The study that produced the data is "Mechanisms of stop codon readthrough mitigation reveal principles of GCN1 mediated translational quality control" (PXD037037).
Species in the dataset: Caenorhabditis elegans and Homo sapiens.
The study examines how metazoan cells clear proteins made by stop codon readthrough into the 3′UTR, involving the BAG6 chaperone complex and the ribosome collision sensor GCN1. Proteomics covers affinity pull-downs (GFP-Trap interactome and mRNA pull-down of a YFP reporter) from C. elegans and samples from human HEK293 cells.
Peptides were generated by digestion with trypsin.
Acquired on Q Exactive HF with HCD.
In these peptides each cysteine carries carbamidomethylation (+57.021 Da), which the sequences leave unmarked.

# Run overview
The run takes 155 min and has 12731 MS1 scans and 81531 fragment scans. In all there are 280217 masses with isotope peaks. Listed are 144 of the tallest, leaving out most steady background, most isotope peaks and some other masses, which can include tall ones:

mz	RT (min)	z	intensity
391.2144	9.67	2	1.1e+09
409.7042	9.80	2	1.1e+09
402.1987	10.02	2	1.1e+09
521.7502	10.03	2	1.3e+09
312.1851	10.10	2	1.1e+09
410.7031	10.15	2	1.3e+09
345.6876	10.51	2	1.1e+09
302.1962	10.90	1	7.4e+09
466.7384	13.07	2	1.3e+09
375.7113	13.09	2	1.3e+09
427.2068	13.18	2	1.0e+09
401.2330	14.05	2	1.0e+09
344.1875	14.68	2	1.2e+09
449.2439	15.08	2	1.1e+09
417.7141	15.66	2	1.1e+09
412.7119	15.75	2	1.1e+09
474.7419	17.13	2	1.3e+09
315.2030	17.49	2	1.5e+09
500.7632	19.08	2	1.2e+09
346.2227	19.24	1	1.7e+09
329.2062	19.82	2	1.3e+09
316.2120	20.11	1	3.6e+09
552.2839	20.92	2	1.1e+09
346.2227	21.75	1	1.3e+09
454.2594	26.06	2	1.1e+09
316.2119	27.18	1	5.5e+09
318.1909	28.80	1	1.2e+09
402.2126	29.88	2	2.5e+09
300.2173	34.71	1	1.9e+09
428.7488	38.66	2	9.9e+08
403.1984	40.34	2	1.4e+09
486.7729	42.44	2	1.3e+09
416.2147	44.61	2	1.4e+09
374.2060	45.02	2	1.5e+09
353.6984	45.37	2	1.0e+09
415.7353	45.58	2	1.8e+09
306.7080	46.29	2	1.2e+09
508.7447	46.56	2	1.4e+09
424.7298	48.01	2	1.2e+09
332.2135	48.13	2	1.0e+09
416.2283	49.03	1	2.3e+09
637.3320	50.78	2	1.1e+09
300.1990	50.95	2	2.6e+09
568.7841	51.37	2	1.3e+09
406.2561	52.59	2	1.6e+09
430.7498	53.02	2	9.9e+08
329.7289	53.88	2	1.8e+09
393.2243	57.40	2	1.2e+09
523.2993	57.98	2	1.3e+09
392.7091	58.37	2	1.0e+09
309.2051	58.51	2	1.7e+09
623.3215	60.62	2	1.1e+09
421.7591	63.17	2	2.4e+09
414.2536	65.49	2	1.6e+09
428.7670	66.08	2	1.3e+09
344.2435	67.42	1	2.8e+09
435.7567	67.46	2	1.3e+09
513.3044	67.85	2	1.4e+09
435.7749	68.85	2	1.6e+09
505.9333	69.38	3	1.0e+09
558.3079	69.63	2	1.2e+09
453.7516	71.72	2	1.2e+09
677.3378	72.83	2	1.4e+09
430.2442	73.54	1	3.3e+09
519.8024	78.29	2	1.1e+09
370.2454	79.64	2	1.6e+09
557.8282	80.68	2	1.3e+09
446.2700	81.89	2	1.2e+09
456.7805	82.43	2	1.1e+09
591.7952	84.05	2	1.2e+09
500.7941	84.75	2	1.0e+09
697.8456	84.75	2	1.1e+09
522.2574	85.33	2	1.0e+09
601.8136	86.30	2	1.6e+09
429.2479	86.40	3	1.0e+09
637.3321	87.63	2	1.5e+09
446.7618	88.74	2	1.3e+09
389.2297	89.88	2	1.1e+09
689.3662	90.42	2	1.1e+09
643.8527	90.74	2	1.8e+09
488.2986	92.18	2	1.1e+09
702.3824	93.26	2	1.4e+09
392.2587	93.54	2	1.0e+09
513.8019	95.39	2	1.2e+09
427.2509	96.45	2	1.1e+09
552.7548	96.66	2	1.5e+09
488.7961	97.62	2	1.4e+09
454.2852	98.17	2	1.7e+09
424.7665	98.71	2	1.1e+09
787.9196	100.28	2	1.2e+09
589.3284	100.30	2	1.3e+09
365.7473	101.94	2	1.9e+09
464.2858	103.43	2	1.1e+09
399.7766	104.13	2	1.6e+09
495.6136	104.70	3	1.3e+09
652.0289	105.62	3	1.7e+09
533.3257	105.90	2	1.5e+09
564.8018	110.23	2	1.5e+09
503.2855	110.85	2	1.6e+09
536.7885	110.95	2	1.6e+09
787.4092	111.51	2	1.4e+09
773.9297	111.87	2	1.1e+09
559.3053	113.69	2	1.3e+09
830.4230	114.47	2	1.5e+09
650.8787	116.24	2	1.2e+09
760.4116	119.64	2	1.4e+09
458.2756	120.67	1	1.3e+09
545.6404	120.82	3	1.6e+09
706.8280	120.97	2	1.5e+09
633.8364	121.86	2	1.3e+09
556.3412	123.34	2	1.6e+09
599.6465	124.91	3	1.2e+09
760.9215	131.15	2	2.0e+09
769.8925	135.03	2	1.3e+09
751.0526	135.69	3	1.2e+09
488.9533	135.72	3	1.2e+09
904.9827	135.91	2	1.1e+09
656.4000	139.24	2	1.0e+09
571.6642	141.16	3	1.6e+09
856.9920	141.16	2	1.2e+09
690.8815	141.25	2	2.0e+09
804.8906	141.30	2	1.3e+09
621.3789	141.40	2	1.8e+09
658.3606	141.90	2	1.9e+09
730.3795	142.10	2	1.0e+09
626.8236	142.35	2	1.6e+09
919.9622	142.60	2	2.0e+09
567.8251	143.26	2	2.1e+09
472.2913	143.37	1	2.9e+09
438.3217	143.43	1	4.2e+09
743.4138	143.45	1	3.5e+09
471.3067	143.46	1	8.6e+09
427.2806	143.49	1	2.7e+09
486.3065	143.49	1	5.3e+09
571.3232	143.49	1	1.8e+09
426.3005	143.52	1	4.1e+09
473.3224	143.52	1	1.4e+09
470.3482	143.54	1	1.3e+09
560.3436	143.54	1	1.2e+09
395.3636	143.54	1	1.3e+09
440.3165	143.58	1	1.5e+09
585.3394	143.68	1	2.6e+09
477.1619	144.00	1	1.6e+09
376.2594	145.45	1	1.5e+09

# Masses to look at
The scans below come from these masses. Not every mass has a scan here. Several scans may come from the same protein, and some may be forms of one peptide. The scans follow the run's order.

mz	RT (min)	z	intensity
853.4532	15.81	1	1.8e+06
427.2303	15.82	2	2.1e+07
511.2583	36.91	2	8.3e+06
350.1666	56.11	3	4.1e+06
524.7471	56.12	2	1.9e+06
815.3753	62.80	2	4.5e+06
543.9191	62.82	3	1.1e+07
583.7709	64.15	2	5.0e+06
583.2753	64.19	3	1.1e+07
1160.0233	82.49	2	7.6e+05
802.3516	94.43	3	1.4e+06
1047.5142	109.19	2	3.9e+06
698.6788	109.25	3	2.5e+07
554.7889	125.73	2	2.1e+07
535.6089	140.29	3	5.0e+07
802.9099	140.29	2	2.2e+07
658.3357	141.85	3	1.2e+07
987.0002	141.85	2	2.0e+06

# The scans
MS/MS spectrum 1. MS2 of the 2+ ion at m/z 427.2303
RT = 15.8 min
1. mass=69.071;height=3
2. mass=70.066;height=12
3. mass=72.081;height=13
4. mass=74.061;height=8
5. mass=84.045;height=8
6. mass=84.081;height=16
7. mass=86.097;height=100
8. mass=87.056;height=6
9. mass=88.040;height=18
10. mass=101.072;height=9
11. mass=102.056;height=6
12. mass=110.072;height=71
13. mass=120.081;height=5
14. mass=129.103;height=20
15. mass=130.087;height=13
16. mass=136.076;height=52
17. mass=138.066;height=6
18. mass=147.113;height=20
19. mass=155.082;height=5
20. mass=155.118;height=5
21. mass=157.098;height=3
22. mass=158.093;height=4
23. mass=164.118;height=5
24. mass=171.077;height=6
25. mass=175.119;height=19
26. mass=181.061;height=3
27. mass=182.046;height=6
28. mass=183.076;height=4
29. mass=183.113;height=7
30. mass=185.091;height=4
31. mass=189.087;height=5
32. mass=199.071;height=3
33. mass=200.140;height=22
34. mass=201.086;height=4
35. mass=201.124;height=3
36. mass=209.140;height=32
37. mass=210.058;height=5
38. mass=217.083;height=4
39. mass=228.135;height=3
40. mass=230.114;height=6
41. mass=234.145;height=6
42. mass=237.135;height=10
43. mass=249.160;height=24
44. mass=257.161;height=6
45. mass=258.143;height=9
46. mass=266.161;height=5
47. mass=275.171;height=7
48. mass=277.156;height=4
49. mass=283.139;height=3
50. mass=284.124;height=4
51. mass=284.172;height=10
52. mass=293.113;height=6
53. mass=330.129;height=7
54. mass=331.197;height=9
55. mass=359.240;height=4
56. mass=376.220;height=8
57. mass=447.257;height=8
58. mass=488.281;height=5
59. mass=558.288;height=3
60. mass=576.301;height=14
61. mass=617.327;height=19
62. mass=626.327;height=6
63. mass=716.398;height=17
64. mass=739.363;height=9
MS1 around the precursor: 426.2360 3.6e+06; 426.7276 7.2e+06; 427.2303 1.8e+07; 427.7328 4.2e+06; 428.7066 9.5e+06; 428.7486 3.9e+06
Interpreted peaks:
y1 +K 147.113
y2 +Q 275.171
y3 +T 376.220
y4 +A 447.257
y5 +E 576.301
y6 +Y 739.363
b2 +IY 277.156
y1-H2O 129.103
y1-NH3 130.087
y2-H2O 257.161
y2-NH3 258.143
y5-H2O 558.288
a2 249.160
immonium T 74.061
immonium E-H2O 84.045
immonium K-NH3 84.081
immonium L/I 86.097
immonium Q 101.072
immonium E 102.056
immonium Y 136.076
Proposed sequence: IYEATQK selected as M+1
Confidence: 90%

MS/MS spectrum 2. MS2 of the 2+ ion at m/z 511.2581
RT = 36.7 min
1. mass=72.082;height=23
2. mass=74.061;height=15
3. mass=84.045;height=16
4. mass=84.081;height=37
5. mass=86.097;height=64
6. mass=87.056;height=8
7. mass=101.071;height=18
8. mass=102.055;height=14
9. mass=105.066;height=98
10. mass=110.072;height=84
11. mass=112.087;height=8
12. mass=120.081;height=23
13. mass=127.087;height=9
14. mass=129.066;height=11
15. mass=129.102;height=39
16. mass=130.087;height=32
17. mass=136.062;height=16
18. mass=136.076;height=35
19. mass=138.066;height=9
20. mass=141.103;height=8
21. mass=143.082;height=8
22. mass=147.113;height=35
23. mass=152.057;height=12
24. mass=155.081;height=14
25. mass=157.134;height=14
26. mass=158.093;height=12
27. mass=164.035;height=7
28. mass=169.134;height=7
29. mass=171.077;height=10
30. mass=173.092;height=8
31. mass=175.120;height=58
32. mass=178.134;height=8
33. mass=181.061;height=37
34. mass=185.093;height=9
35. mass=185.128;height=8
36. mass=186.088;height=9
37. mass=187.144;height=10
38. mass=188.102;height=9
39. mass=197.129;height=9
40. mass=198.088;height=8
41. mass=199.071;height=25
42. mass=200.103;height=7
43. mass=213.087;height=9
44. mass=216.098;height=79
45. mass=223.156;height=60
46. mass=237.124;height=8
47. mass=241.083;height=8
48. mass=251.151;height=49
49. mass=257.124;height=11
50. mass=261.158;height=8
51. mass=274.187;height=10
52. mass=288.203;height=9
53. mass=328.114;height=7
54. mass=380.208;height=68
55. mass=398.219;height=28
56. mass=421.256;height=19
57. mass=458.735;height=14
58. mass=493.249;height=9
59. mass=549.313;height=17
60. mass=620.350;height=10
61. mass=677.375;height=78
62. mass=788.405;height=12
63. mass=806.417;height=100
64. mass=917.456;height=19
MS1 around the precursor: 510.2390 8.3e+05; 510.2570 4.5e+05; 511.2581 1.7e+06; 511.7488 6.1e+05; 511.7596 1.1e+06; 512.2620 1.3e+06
Interpreted peaks:
y1 +R 175.120
y2 +V 274.187
y3 +F 421.256
y4 +Q 549.313
y5 +A 620.350
y6 +G 677.375
y7 +E 806.417
b2 +SQ 216.098
y1-NH3 158.093
y7-H2O 788.405
y8-NH3 917.456
y8-H2O++ 458.735
b2-H2O 198.088
b2-NH3 199.071
b3-NH3 328.114
a2 188.102
int. GAQ 257.124
immonium V 72.082
immonium E-H2O 84.045
immonium Q 101.071
immonium E 102.055
immonium R-NH3 112.087
immonium F 120.081
Proposed sequence: SQEGAQFVR
Confidence: 99%

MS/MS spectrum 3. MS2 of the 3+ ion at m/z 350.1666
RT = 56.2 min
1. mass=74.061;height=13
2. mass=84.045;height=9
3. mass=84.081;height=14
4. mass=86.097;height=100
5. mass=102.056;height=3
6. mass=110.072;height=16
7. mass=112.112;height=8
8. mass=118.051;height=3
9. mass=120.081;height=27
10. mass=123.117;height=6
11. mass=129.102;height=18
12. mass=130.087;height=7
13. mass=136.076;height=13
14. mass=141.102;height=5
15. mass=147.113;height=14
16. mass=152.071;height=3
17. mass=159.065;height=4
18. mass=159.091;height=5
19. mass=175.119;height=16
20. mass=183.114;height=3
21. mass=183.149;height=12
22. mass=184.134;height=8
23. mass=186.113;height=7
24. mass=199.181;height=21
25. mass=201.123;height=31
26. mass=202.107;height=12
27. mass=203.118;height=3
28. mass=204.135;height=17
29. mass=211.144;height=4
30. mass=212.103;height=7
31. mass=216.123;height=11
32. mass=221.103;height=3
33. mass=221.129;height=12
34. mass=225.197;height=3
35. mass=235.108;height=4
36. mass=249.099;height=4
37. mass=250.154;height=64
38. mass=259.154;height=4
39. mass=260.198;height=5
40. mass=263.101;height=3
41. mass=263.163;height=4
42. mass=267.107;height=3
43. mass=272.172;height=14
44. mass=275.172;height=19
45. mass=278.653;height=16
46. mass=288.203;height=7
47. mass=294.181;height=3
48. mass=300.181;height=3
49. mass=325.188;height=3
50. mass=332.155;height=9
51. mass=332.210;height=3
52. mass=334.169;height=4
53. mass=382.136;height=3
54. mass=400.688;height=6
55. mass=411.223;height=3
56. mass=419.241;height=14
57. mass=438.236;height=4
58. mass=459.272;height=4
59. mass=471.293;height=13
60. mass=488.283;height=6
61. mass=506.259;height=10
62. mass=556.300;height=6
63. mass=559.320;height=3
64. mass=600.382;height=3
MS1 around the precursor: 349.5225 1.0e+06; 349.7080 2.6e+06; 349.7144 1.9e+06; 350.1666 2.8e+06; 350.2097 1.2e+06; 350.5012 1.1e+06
Interpreted peaks:
y1 +R 175.119
y2 +P 272.172
y3 +F 419.241
y4 +H 556.300
y4++ 278.653
y6++ +DE 400.688
y5-H2O++ 334.169
a1 74.061
a2 221.129
int. DEH 382.136
immonium E-H2O 84.045
immonium E 102.056
immonium H 110.072
immonium F 120.081
Proposed sequence: TFDEHFPR
Confidence: 99%

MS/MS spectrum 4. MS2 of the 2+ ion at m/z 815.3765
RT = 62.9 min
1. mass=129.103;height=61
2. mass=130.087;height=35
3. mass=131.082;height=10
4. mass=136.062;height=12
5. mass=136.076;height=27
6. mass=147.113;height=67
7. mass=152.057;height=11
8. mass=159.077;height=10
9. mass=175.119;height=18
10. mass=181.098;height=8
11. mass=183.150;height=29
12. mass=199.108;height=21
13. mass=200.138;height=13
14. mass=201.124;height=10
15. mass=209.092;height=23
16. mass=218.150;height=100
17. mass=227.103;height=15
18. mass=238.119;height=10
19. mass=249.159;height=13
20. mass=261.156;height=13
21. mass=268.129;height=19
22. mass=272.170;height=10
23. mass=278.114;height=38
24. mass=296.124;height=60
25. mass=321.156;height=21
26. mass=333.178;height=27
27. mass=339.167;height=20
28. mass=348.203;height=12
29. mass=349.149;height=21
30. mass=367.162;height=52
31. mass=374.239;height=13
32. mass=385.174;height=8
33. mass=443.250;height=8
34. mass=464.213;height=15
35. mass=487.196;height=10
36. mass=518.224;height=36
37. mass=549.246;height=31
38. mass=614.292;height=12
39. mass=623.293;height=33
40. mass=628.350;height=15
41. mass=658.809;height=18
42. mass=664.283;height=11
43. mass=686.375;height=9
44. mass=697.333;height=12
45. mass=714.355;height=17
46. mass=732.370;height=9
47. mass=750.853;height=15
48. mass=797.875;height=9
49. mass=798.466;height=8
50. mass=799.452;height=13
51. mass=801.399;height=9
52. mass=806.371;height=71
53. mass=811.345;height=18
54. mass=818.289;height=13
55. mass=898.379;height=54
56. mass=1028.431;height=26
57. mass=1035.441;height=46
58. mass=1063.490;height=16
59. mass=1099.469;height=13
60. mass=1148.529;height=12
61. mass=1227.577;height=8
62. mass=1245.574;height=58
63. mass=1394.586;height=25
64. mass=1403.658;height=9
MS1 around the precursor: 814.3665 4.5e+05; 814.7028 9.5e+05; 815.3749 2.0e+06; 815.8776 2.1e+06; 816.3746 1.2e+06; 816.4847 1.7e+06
Interpreted peaks:
y1 +K 147.113
y2 +A 218.150
y3 +D 333.178
y5 +SE 549.246
y6 +D 664.283
y7 +F 811.345
y8 +S 898.379
y9 +H 1035.441
y9++ 518.224
y10 +L 1148.529
y11 +P 1245.574
y11++ 623.293
y12++ +A 658.809
y13 +S 1403.658
y14++ +P 750.853
b2 +EP 227.103
b4 +SA 385.174
b7 +PLH 732.370
y1-H2O 129.103
y1-NH3 130.087
y2-H2O 200.138
y2-NH3 201.124
y11-H2O 1227.577
y11-H2O++ 614.292
b2-H2O 209.092
b3-H2O 296.124
b4-H2O 367.162
b5-H2O 464.213
b7-H2O 714.355
b8-H2O 801.399
b10-H2O 1063.490
b13-H2O 1394.586
a2 199.108
precursor-H2O++ 806.371
int. SA-CO 131.082
int. SA 159.077
int. PLH 348.203
int. HSFD 487.196
int. PLHSFD 697.333
Proposed sequence: EPSAPLHSFDSEDAK
Confidence: 99%

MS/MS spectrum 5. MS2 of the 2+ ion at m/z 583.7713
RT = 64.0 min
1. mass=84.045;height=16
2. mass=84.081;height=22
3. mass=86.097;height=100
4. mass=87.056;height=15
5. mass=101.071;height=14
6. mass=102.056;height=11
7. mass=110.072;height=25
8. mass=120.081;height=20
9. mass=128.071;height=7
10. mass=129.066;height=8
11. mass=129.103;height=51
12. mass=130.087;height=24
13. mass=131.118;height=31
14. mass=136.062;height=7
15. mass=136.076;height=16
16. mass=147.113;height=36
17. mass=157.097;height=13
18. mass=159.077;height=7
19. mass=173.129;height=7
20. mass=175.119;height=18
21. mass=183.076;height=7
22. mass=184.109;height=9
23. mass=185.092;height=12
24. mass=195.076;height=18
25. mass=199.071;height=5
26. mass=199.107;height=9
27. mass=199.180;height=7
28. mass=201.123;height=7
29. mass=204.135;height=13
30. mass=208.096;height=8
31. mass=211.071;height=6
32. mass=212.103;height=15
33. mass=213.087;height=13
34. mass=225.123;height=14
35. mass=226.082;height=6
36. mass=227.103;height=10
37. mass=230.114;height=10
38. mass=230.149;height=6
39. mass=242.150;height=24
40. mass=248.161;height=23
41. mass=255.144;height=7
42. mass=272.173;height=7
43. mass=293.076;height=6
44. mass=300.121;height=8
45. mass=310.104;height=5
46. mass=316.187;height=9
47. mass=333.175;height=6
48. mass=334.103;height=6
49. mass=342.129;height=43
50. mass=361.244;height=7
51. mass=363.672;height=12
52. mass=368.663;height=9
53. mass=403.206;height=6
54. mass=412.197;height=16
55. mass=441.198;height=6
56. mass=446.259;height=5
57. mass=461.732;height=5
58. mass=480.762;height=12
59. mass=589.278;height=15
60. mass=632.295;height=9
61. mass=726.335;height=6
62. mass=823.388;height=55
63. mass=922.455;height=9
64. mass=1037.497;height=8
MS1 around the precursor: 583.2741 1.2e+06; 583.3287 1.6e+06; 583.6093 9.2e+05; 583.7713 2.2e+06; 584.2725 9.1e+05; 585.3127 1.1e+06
Interpreted peaks:
y1 +R 175.119
y2 +P 272.173
y5 +GEM 589.278
y6 +H 726.335
y6++ 363.672
y7 +P 823.388
y7++ 412.197
y8 +V 922.455
y8++ 461.732
y9 +D 1037.497
b4 441.198
y2-NH3 255.144
a1 102.056
immonium E-H2O 84.045
immonium H 110.072
Proposed sequence: EDVPHGEMPR
Confidence: 90%

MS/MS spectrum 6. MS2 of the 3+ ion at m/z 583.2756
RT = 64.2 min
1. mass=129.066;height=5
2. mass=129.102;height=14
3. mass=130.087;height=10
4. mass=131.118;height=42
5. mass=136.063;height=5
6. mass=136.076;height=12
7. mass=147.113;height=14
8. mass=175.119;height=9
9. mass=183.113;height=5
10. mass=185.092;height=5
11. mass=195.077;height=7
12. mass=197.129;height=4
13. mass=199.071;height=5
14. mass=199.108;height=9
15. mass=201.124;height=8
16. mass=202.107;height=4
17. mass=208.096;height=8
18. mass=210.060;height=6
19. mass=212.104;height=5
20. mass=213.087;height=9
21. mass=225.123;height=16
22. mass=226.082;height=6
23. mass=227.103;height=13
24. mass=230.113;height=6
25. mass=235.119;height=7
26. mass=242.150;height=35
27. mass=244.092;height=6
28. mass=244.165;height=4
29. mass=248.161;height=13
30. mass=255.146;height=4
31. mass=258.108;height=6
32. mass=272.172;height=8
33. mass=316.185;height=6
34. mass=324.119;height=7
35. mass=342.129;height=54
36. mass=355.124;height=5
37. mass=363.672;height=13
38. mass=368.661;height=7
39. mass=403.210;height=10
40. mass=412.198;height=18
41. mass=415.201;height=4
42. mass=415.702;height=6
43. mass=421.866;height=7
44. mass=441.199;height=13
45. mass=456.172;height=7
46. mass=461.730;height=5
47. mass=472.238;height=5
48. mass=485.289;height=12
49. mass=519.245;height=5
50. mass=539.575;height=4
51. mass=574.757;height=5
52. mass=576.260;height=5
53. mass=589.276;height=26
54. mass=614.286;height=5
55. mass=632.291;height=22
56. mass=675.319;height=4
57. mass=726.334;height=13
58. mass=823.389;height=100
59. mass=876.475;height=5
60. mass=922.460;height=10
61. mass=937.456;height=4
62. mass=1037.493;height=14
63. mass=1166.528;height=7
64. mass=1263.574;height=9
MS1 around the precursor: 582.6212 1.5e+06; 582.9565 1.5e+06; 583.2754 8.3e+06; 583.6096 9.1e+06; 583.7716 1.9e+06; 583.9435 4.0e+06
Relative to scan 5, this peptide measures about 581.28 Da heavier. The peaks in common include that scan's y5, y6, y6++, y7, y7++, y8, y8++ and y9.
Interpreted peaks:
y1 +R 175.119
y2 +P 272.172
y3 +M 403.210
y3++ 202.107
y5 +GE 589.276
y6 +H 726.334
y6++ 363.672
y7 +P 823.389
y7++ 412.198
y8 +V 922.460
y8++ 461.730
y9 +D 1037.493
y9++ 519.245
y10 +E 1166.528
y11 +P 1263.574
y11++ 632.291
b2 +LQ 242.150
y2-NH3 255.146
y10-H2O++ 574.757
b2-NH3 225.123
int. VP 197.129
int. PE-CO 199.108
int. NP 212.104
int. EN-H2O 226.082
int. PE 227.103
int. QE-CO 230.113
int. PH 235.119
int. EN 244.092
int. QE 258.108
int. PED-H2O 324.119
int. PED 342.129
int. PEDV 441.199
int. NPED 456.172
Proposed sequence: LQENPEDVPHGEMPR
Confidence: 99%

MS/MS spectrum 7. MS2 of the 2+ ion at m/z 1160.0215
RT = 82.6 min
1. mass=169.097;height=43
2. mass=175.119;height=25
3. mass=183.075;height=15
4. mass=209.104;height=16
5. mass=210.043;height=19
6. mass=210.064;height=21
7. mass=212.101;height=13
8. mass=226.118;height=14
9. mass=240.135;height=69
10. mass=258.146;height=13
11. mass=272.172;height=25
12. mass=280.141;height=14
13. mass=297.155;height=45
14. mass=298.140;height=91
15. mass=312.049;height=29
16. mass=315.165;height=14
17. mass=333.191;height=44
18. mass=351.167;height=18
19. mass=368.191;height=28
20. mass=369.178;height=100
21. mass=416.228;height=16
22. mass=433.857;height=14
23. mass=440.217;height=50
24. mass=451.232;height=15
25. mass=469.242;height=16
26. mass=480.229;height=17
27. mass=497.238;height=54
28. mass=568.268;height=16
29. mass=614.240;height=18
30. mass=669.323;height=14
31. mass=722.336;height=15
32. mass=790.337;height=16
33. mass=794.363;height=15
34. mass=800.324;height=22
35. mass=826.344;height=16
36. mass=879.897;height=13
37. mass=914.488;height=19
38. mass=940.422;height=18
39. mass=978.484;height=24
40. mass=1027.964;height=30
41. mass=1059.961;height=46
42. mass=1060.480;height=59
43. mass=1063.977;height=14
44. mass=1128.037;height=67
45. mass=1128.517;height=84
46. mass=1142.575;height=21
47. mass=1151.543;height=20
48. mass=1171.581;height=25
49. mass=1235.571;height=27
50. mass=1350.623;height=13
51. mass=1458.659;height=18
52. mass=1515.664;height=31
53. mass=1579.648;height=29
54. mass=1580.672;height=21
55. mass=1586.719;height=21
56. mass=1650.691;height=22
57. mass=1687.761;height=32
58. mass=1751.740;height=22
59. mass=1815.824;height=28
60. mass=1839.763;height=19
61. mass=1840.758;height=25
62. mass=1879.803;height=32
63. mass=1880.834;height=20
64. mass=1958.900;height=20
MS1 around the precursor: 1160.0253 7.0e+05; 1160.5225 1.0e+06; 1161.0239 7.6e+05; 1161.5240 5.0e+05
Interpreted peaks:
y2 +WK 333.191
y3 +M[Oxidation] 480.229
y7 978.484
y10 +AAD 1235.571
y11 +D 1350.623
y14++ +GGD 790.337
y15 +A 1650.691
y16 +T 1751.740
y18 +GA 1879.803
y18++ 940.422
y21++ +PAA 1059.961
b3 +[Acetyl]-SAP 298.140
b4 +A 369.178
b5 +A 440.217
b6 +G 497.238
b7 +A 568.268
b8 +T 669.323
y3-CH4SO 416.228
y7-CH4SO 914.488
y10-CH4SO 1171.581
y13-CH4SO 1458.659
y15-CH4SO 1586.719
y16-CH4SO 1687.761
y18-CH4SO 1815.824
b2-H2O 183.075
b4-H2O 351.167
b9-H2O 722.336
a6 469.242
int. APA 240.135
int. PAAG 297.155
int. PAAGA 368.191
Proposed sequence: [Acetyl]-SAPAAGATAGGDDAADRNVEM[Oxidation]WK
Confidence: 99%

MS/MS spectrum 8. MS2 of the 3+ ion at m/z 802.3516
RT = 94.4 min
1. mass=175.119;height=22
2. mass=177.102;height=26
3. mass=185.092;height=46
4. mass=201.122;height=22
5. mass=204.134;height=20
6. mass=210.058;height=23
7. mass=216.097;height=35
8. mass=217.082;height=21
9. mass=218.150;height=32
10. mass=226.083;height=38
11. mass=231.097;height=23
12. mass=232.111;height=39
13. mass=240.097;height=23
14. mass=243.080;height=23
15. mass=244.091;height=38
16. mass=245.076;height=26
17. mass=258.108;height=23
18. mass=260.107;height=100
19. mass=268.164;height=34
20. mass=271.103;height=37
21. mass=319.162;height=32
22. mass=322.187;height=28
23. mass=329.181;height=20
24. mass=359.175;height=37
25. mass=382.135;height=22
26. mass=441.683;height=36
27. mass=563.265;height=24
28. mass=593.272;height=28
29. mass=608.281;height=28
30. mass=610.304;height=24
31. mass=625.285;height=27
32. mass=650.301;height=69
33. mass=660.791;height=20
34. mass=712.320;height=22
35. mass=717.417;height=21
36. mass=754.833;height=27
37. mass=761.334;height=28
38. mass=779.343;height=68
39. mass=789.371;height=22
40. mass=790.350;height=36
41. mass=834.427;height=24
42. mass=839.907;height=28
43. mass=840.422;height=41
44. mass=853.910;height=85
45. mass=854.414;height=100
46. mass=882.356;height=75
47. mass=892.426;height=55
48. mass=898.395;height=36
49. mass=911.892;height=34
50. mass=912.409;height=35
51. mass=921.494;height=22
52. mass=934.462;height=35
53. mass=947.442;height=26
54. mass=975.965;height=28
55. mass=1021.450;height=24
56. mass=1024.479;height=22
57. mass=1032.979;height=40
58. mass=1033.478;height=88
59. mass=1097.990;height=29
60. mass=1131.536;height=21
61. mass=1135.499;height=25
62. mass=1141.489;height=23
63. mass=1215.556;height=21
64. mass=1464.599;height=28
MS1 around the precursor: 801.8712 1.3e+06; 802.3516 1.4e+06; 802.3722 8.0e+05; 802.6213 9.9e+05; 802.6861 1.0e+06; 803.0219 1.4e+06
Interpreted peaks:
y2 +AK 218.150
y5 +SEE 563.265
y6 +S 650.301
y7 +E 779.343
y8 +L 892.426
y9 +E 1021.450
y10 +N 1135.499
b3 +IAH 322.187
b6 +WM[Oxidation]G 712.320
b7 +W 898.395
b9 +EN 1141.489
y2-NH3 201.122
y3-H2O 329.181
y7-H2O 761.334
Proposed sequence: IAHWM[Oxidation]GWENENELESSEEAK
Confidence: 99%

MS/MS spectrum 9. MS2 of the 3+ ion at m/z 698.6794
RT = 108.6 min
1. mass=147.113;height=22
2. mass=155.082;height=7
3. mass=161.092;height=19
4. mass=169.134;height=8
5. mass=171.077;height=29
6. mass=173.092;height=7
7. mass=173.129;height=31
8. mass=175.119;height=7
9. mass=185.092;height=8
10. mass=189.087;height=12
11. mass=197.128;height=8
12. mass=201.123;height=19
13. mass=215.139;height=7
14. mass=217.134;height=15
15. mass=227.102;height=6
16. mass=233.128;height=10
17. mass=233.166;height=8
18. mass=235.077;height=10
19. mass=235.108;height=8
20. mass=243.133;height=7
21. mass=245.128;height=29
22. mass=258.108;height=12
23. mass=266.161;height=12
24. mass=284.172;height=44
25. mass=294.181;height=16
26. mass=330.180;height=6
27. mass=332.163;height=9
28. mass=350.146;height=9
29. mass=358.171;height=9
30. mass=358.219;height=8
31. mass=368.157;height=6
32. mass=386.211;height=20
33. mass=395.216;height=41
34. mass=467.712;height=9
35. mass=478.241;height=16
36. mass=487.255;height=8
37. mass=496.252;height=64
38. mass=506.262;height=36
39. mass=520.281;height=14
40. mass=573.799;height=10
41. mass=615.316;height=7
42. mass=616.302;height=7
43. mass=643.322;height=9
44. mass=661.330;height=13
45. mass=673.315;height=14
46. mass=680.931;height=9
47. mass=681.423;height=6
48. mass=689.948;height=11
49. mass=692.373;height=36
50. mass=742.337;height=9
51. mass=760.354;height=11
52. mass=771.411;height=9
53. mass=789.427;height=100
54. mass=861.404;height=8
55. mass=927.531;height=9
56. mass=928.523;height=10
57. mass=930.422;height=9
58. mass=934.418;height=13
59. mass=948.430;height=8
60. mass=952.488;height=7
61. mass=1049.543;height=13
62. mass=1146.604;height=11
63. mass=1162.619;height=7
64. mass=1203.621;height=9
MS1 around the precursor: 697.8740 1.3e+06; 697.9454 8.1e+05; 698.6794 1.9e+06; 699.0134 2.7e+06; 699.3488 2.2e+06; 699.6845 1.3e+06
Interpreted peaks:
y1 +K 147.113
y2 +H 284.172
y4 +PD 496.252
y6 +PV 692.373
y7 +P 789.427
y7++ 395.216
y8 +Y 952.488
y9 +P 1049.543
y10 +P 1146.604
y10++ 573.799
y11 +G 1203.621
b2 +TS 189.087
b9 948.430
y2-H2O 266.161
y4-H2O 478.241
y7-H2O 771.411
y7-H2O++ 386.211
b2-H2O 171.077
b3-H2O 258.108
b6-H2O 615.316
b9-H2O 930.422
a2 161.092
int. GP 155.082
int. PV-CO 169.134
int. SP 185.092
int. PV 197.128
int. IE-CO 215.139
int. PF-CO 217.134
int. IE 243.133
int. PF 245.128
int. PPV 294.181
int. SPF 332.163
int. PDH 350.146
int. PFIE 487.255
int. PPVPD 506.262
int. PFIEE 616.302
int. PPVPDH 643.322
int. PFIEEG 673.315
Proposed sequence: TSSPFIEEGPPYPPVPDHK
Confidence: 99%

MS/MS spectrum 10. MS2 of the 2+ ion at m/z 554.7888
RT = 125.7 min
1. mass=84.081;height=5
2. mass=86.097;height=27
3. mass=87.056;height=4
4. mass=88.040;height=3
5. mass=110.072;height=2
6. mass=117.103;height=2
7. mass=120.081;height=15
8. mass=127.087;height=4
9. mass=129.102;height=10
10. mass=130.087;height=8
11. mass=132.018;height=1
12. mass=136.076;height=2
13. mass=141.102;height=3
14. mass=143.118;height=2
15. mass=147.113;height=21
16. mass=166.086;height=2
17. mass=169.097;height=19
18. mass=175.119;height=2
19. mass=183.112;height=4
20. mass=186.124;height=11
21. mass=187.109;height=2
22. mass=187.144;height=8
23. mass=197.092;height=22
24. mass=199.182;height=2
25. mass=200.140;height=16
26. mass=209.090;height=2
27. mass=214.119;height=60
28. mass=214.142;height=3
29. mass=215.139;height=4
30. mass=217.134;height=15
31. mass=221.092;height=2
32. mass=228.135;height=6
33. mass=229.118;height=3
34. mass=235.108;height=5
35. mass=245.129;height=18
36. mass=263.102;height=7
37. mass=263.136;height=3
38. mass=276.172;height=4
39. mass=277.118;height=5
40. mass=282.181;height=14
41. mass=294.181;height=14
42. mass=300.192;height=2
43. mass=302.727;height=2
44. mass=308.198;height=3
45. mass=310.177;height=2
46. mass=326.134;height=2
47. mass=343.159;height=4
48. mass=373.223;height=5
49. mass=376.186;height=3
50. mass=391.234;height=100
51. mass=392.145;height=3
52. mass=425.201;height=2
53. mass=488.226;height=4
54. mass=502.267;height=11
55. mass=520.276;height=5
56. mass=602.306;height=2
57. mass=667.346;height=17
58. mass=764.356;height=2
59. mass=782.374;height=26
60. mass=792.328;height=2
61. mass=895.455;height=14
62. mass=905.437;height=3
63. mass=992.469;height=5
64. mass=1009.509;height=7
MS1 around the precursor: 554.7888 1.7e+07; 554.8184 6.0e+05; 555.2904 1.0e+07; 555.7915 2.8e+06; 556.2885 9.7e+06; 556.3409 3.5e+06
Interpreted peaks:
y1 +K 147.113
y2 +F 294.181
y3 +P 391.234
y4 +E 520.276
y5 +F 667.346
y6 +D 782.374
y7 +I 895.455
b2 +VN 214.119
y1-H2O 129.102
y1-NH3 130.087
y2-H2O 276.172
y3-H2O 373.223
y4-H2O 502.267
y6-H2O 764.356
y8-NH3 992.469
b2-NH3 197.092
b3-NH3 310.177
b4-NH3 425.201
a2 186.124
int. NI-CO 200.140
int. PF-CO 217.134
int. NI 228.135
int. ID 229.118
int. DF-CO 235.108
int. PF 245.129
int. DF 263.102
int. FE 277.118
int. NID 343.159
int. IDF 376.186
int. DFE 392.145
immonium K-NH3 84.081
immonium L/I 86.097
immonium N 87.056
immonium D 88.040
immonium F 120.081
Proposed sequence: VNIDFEPFK
Confidence: 99%

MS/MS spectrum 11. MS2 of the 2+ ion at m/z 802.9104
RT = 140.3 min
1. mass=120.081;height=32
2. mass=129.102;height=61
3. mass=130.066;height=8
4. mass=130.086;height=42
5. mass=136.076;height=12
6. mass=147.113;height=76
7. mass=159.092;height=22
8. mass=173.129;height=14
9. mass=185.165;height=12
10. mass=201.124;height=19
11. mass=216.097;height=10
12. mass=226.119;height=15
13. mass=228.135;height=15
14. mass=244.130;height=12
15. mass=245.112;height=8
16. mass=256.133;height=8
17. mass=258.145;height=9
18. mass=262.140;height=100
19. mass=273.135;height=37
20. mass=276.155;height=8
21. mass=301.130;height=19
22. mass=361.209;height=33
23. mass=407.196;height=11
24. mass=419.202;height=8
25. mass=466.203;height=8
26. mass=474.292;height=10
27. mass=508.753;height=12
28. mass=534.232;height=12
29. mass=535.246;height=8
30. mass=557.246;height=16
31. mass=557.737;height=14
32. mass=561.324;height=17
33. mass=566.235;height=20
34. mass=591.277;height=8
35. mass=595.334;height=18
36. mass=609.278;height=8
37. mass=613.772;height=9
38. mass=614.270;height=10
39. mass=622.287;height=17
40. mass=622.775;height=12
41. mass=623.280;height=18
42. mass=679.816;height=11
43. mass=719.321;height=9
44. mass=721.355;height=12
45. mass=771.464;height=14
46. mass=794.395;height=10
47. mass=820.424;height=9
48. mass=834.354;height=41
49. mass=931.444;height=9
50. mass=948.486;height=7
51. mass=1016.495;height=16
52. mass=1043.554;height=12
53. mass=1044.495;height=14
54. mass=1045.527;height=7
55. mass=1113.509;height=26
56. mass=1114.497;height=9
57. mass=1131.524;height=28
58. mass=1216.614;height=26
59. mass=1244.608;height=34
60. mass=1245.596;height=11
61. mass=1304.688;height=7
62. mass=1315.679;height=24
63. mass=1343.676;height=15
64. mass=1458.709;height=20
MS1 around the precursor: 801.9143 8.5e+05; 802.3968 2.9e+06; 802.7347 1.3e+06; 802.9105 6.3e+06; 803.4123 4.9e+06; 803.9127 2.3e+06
Interpreted peaks:
y1 +K 147.113
y2 +D 262.140
y3 +V 361.209
y4 +L 474.292
y5 +S 561.324
y7 +PI 771.464
y10++ +FRD 595.334
y11 +D 1304.688
b2 +NW 301.130
b5 +DFR 719.321
b6 +D 834.354
b7++ +P 466.203
b8 +I 1044.495
b9 +S 1131.524
b10 +L 1244.608
b11 +V 1343.676
b12 +D 1458.709
y1-H2O 129.102
y1-NH3 130.086
y2-H2O 244.130
y2-NH3 245.112
b9-H2O 1113.509
b9-NH3 1114.497
a2 273.135
a8 1016.495
a10 1216.614
a11 1315.679
precursor-NH3++ 794.395
int. IS-CO 173.129
int. IS 201.124
int. DFR 419.202
int. DFRD 534.232
immonium F 120.081
immonium W 159.092
Proposed sequence: NWDFRDPISLVDK
Confidence: 99%

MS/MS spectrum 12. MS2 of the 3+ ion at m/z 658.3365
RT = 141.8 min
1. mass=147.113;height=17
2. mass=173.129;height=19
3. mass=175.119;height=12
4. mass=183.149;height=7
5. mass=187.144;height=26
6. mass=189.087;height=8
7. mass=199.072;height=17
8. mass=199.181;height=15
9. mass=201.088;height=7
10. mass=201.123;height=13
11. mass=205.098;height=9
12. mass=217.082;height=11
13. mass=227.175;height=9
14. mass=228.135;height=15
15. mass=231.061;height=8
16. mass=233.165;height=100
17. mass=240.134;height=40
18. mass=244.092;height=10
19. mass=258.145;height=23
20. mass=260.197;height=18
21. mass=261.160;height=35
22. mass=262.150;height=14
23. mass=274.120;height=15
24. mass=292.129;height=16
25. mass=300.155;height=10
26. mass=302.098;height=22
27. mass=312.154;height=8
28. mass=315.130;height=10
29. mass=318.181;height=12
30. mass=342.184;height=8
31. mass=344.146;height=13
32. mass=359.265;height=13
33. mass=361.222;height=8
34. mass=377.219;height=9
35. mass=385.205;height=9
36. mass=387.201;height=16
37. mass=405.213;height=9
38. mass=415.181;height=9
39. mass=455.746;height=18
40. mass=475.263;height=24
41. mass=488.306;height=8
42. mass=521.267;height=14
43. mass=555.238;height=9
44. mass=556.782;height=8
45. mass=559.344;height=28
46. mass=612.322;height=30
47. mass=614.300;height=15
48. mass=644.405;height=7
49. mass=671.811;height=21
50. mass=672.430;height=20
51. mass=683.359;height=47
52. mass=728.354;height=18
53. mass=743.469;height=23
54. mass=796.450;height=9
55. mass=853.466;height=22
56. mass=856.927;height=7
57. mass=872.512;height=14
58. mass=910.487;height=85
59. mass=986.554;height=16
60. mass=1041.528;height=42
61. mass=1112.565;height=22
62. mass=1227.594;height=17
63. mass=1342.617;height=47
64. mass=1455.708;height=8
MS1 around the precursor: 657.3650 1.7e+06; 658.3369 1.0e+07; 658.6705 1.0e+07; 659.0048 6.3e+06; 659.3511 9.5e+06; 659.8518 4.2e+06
Interpreted peaks:
y1 +R 175.119
y2 +S 262.150
y3 +V 361.222
y4 +N 475.263
y5 +H 612.322
y6 +A 683.359
y6++ 342.184
y7 +I 796.450
y8 +G 853.466
y9 +G 910.487
y9++ 455.746
y10 +M 1041.528
y10++ 521.267
y11 +A 1112.565
y11++ 556.782
y12 +D 1227.594
y12++ 614.300
y13 +D 1342.617
y13++ 671.811
y14 +I 1455.708
y14++ 728.354
y17++ +GSL 856.927
b2 +LF 261.160
b3 +G 318.181
b4 +S 405.213
b4-H2O 387.201
a2 233.165
a4 377.219
int. SL-CO 173.129
int. LI-CO 199.181
int. SL 201.123
int. FG 205.098
int. LI 227.175
int. GGI 228.135
int. DD 231.061
int. GSL-H2O 240.134
int. GSL 258.145
int. FGS-H2O 274.120
int. FGS 292.129
int. DDA 302.098
int. IDD 344.146
int. IDDA 415.181
Proposed sequence: LFGSLIDDAMGGIAHNVSR
Confidence: 99%
Looks chimeric with: ESLNEAIAEVLK, 2+, precursor 658.36. Ions: y1 147.113, b2 217.082, y2 260.197, y3 359.265, y4 488.306, y5 559.344, y6 672.430, y7 743.469, y8 872.512, y9 986.554

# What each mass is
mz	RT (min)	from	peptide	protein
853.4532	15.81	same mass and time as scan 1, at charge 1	IYEATQK selected as M+1	-
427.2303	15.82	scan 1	IYEATQK selected as M+1	-
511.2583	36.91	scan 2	SQEGAQFVR	erfa-1
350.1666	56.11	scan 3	TFDEHFPR	pgam-5
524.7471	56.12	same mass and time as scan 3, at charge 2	TFDEHFPR	pgam-5
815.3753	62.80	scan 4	EPSAPLHSFDSEDAK	mrps-30
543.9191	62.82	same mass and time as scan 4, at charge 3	EPSAPLHSFDSEDAK	mrps-30
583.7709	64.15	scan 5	EDVPHGEMPR	mcm-5
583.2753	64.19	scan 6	LQENPEDVPHGEMPR	mcm-5
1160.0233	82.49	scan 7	[Acetyl]-SAPAAGATAGGDDAADRNVEM[Oxidation]WK	erfa-1
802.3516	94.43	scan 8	IAHWM[Oxidation]GWENENELESSEEAK	mrps-30
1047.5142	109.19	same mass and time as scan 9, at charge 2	TSSPFIEEGPPYPPVPDHK	pgam-5
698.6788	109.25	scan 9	TSSPFIEEGPPYPPVPDHK	pgam-5
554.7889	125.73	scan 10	VNIDFEPFK	erfa-1 (or a close relative)
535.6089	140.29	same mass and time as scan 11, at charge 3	NWDFRDPISLVDK	pgam-5
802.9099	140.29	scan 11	NWDFRDPISLVDK	pgam-5
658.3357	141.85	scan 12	LFGSLIDDAMGGIAHNVSR	mrps-30
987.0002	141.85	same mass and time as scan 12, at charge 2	LFGSLIDDAMGGIAHNVSR	mrps-30

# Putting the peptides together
- Scans 2, 7 and 10: 3 peptides of Eukaryotic peptide chain release factor subunit 1 (erfa-1, O16520). These scans cover residues 2-24, 118-126 and 403-411 of its 593 residues. 1 of the peptides could also come from a close relative.
- Scans 3, 9 and 11: 3 peptides of Serine/threonine-protein phosphatase Pgam5, mitochondrial (pgam-5, Q09422). These scans cover residues 46-53, 59-71 and 165-183 of its 284 residues.
- Scans 4, 8 and 12: 3 peptides of Mitochondrial Ribosomal Protein, Small (mrps-30, O61818). These scans cover residues 209-227, 299-313 and 373-392 of its 523 residues.
- Scans 5 and 6: 2 peptides of DNA replication licensing factor mcm-5 (mcm-5, Q21902). These scans cover residues 230-244 of its 759 residues.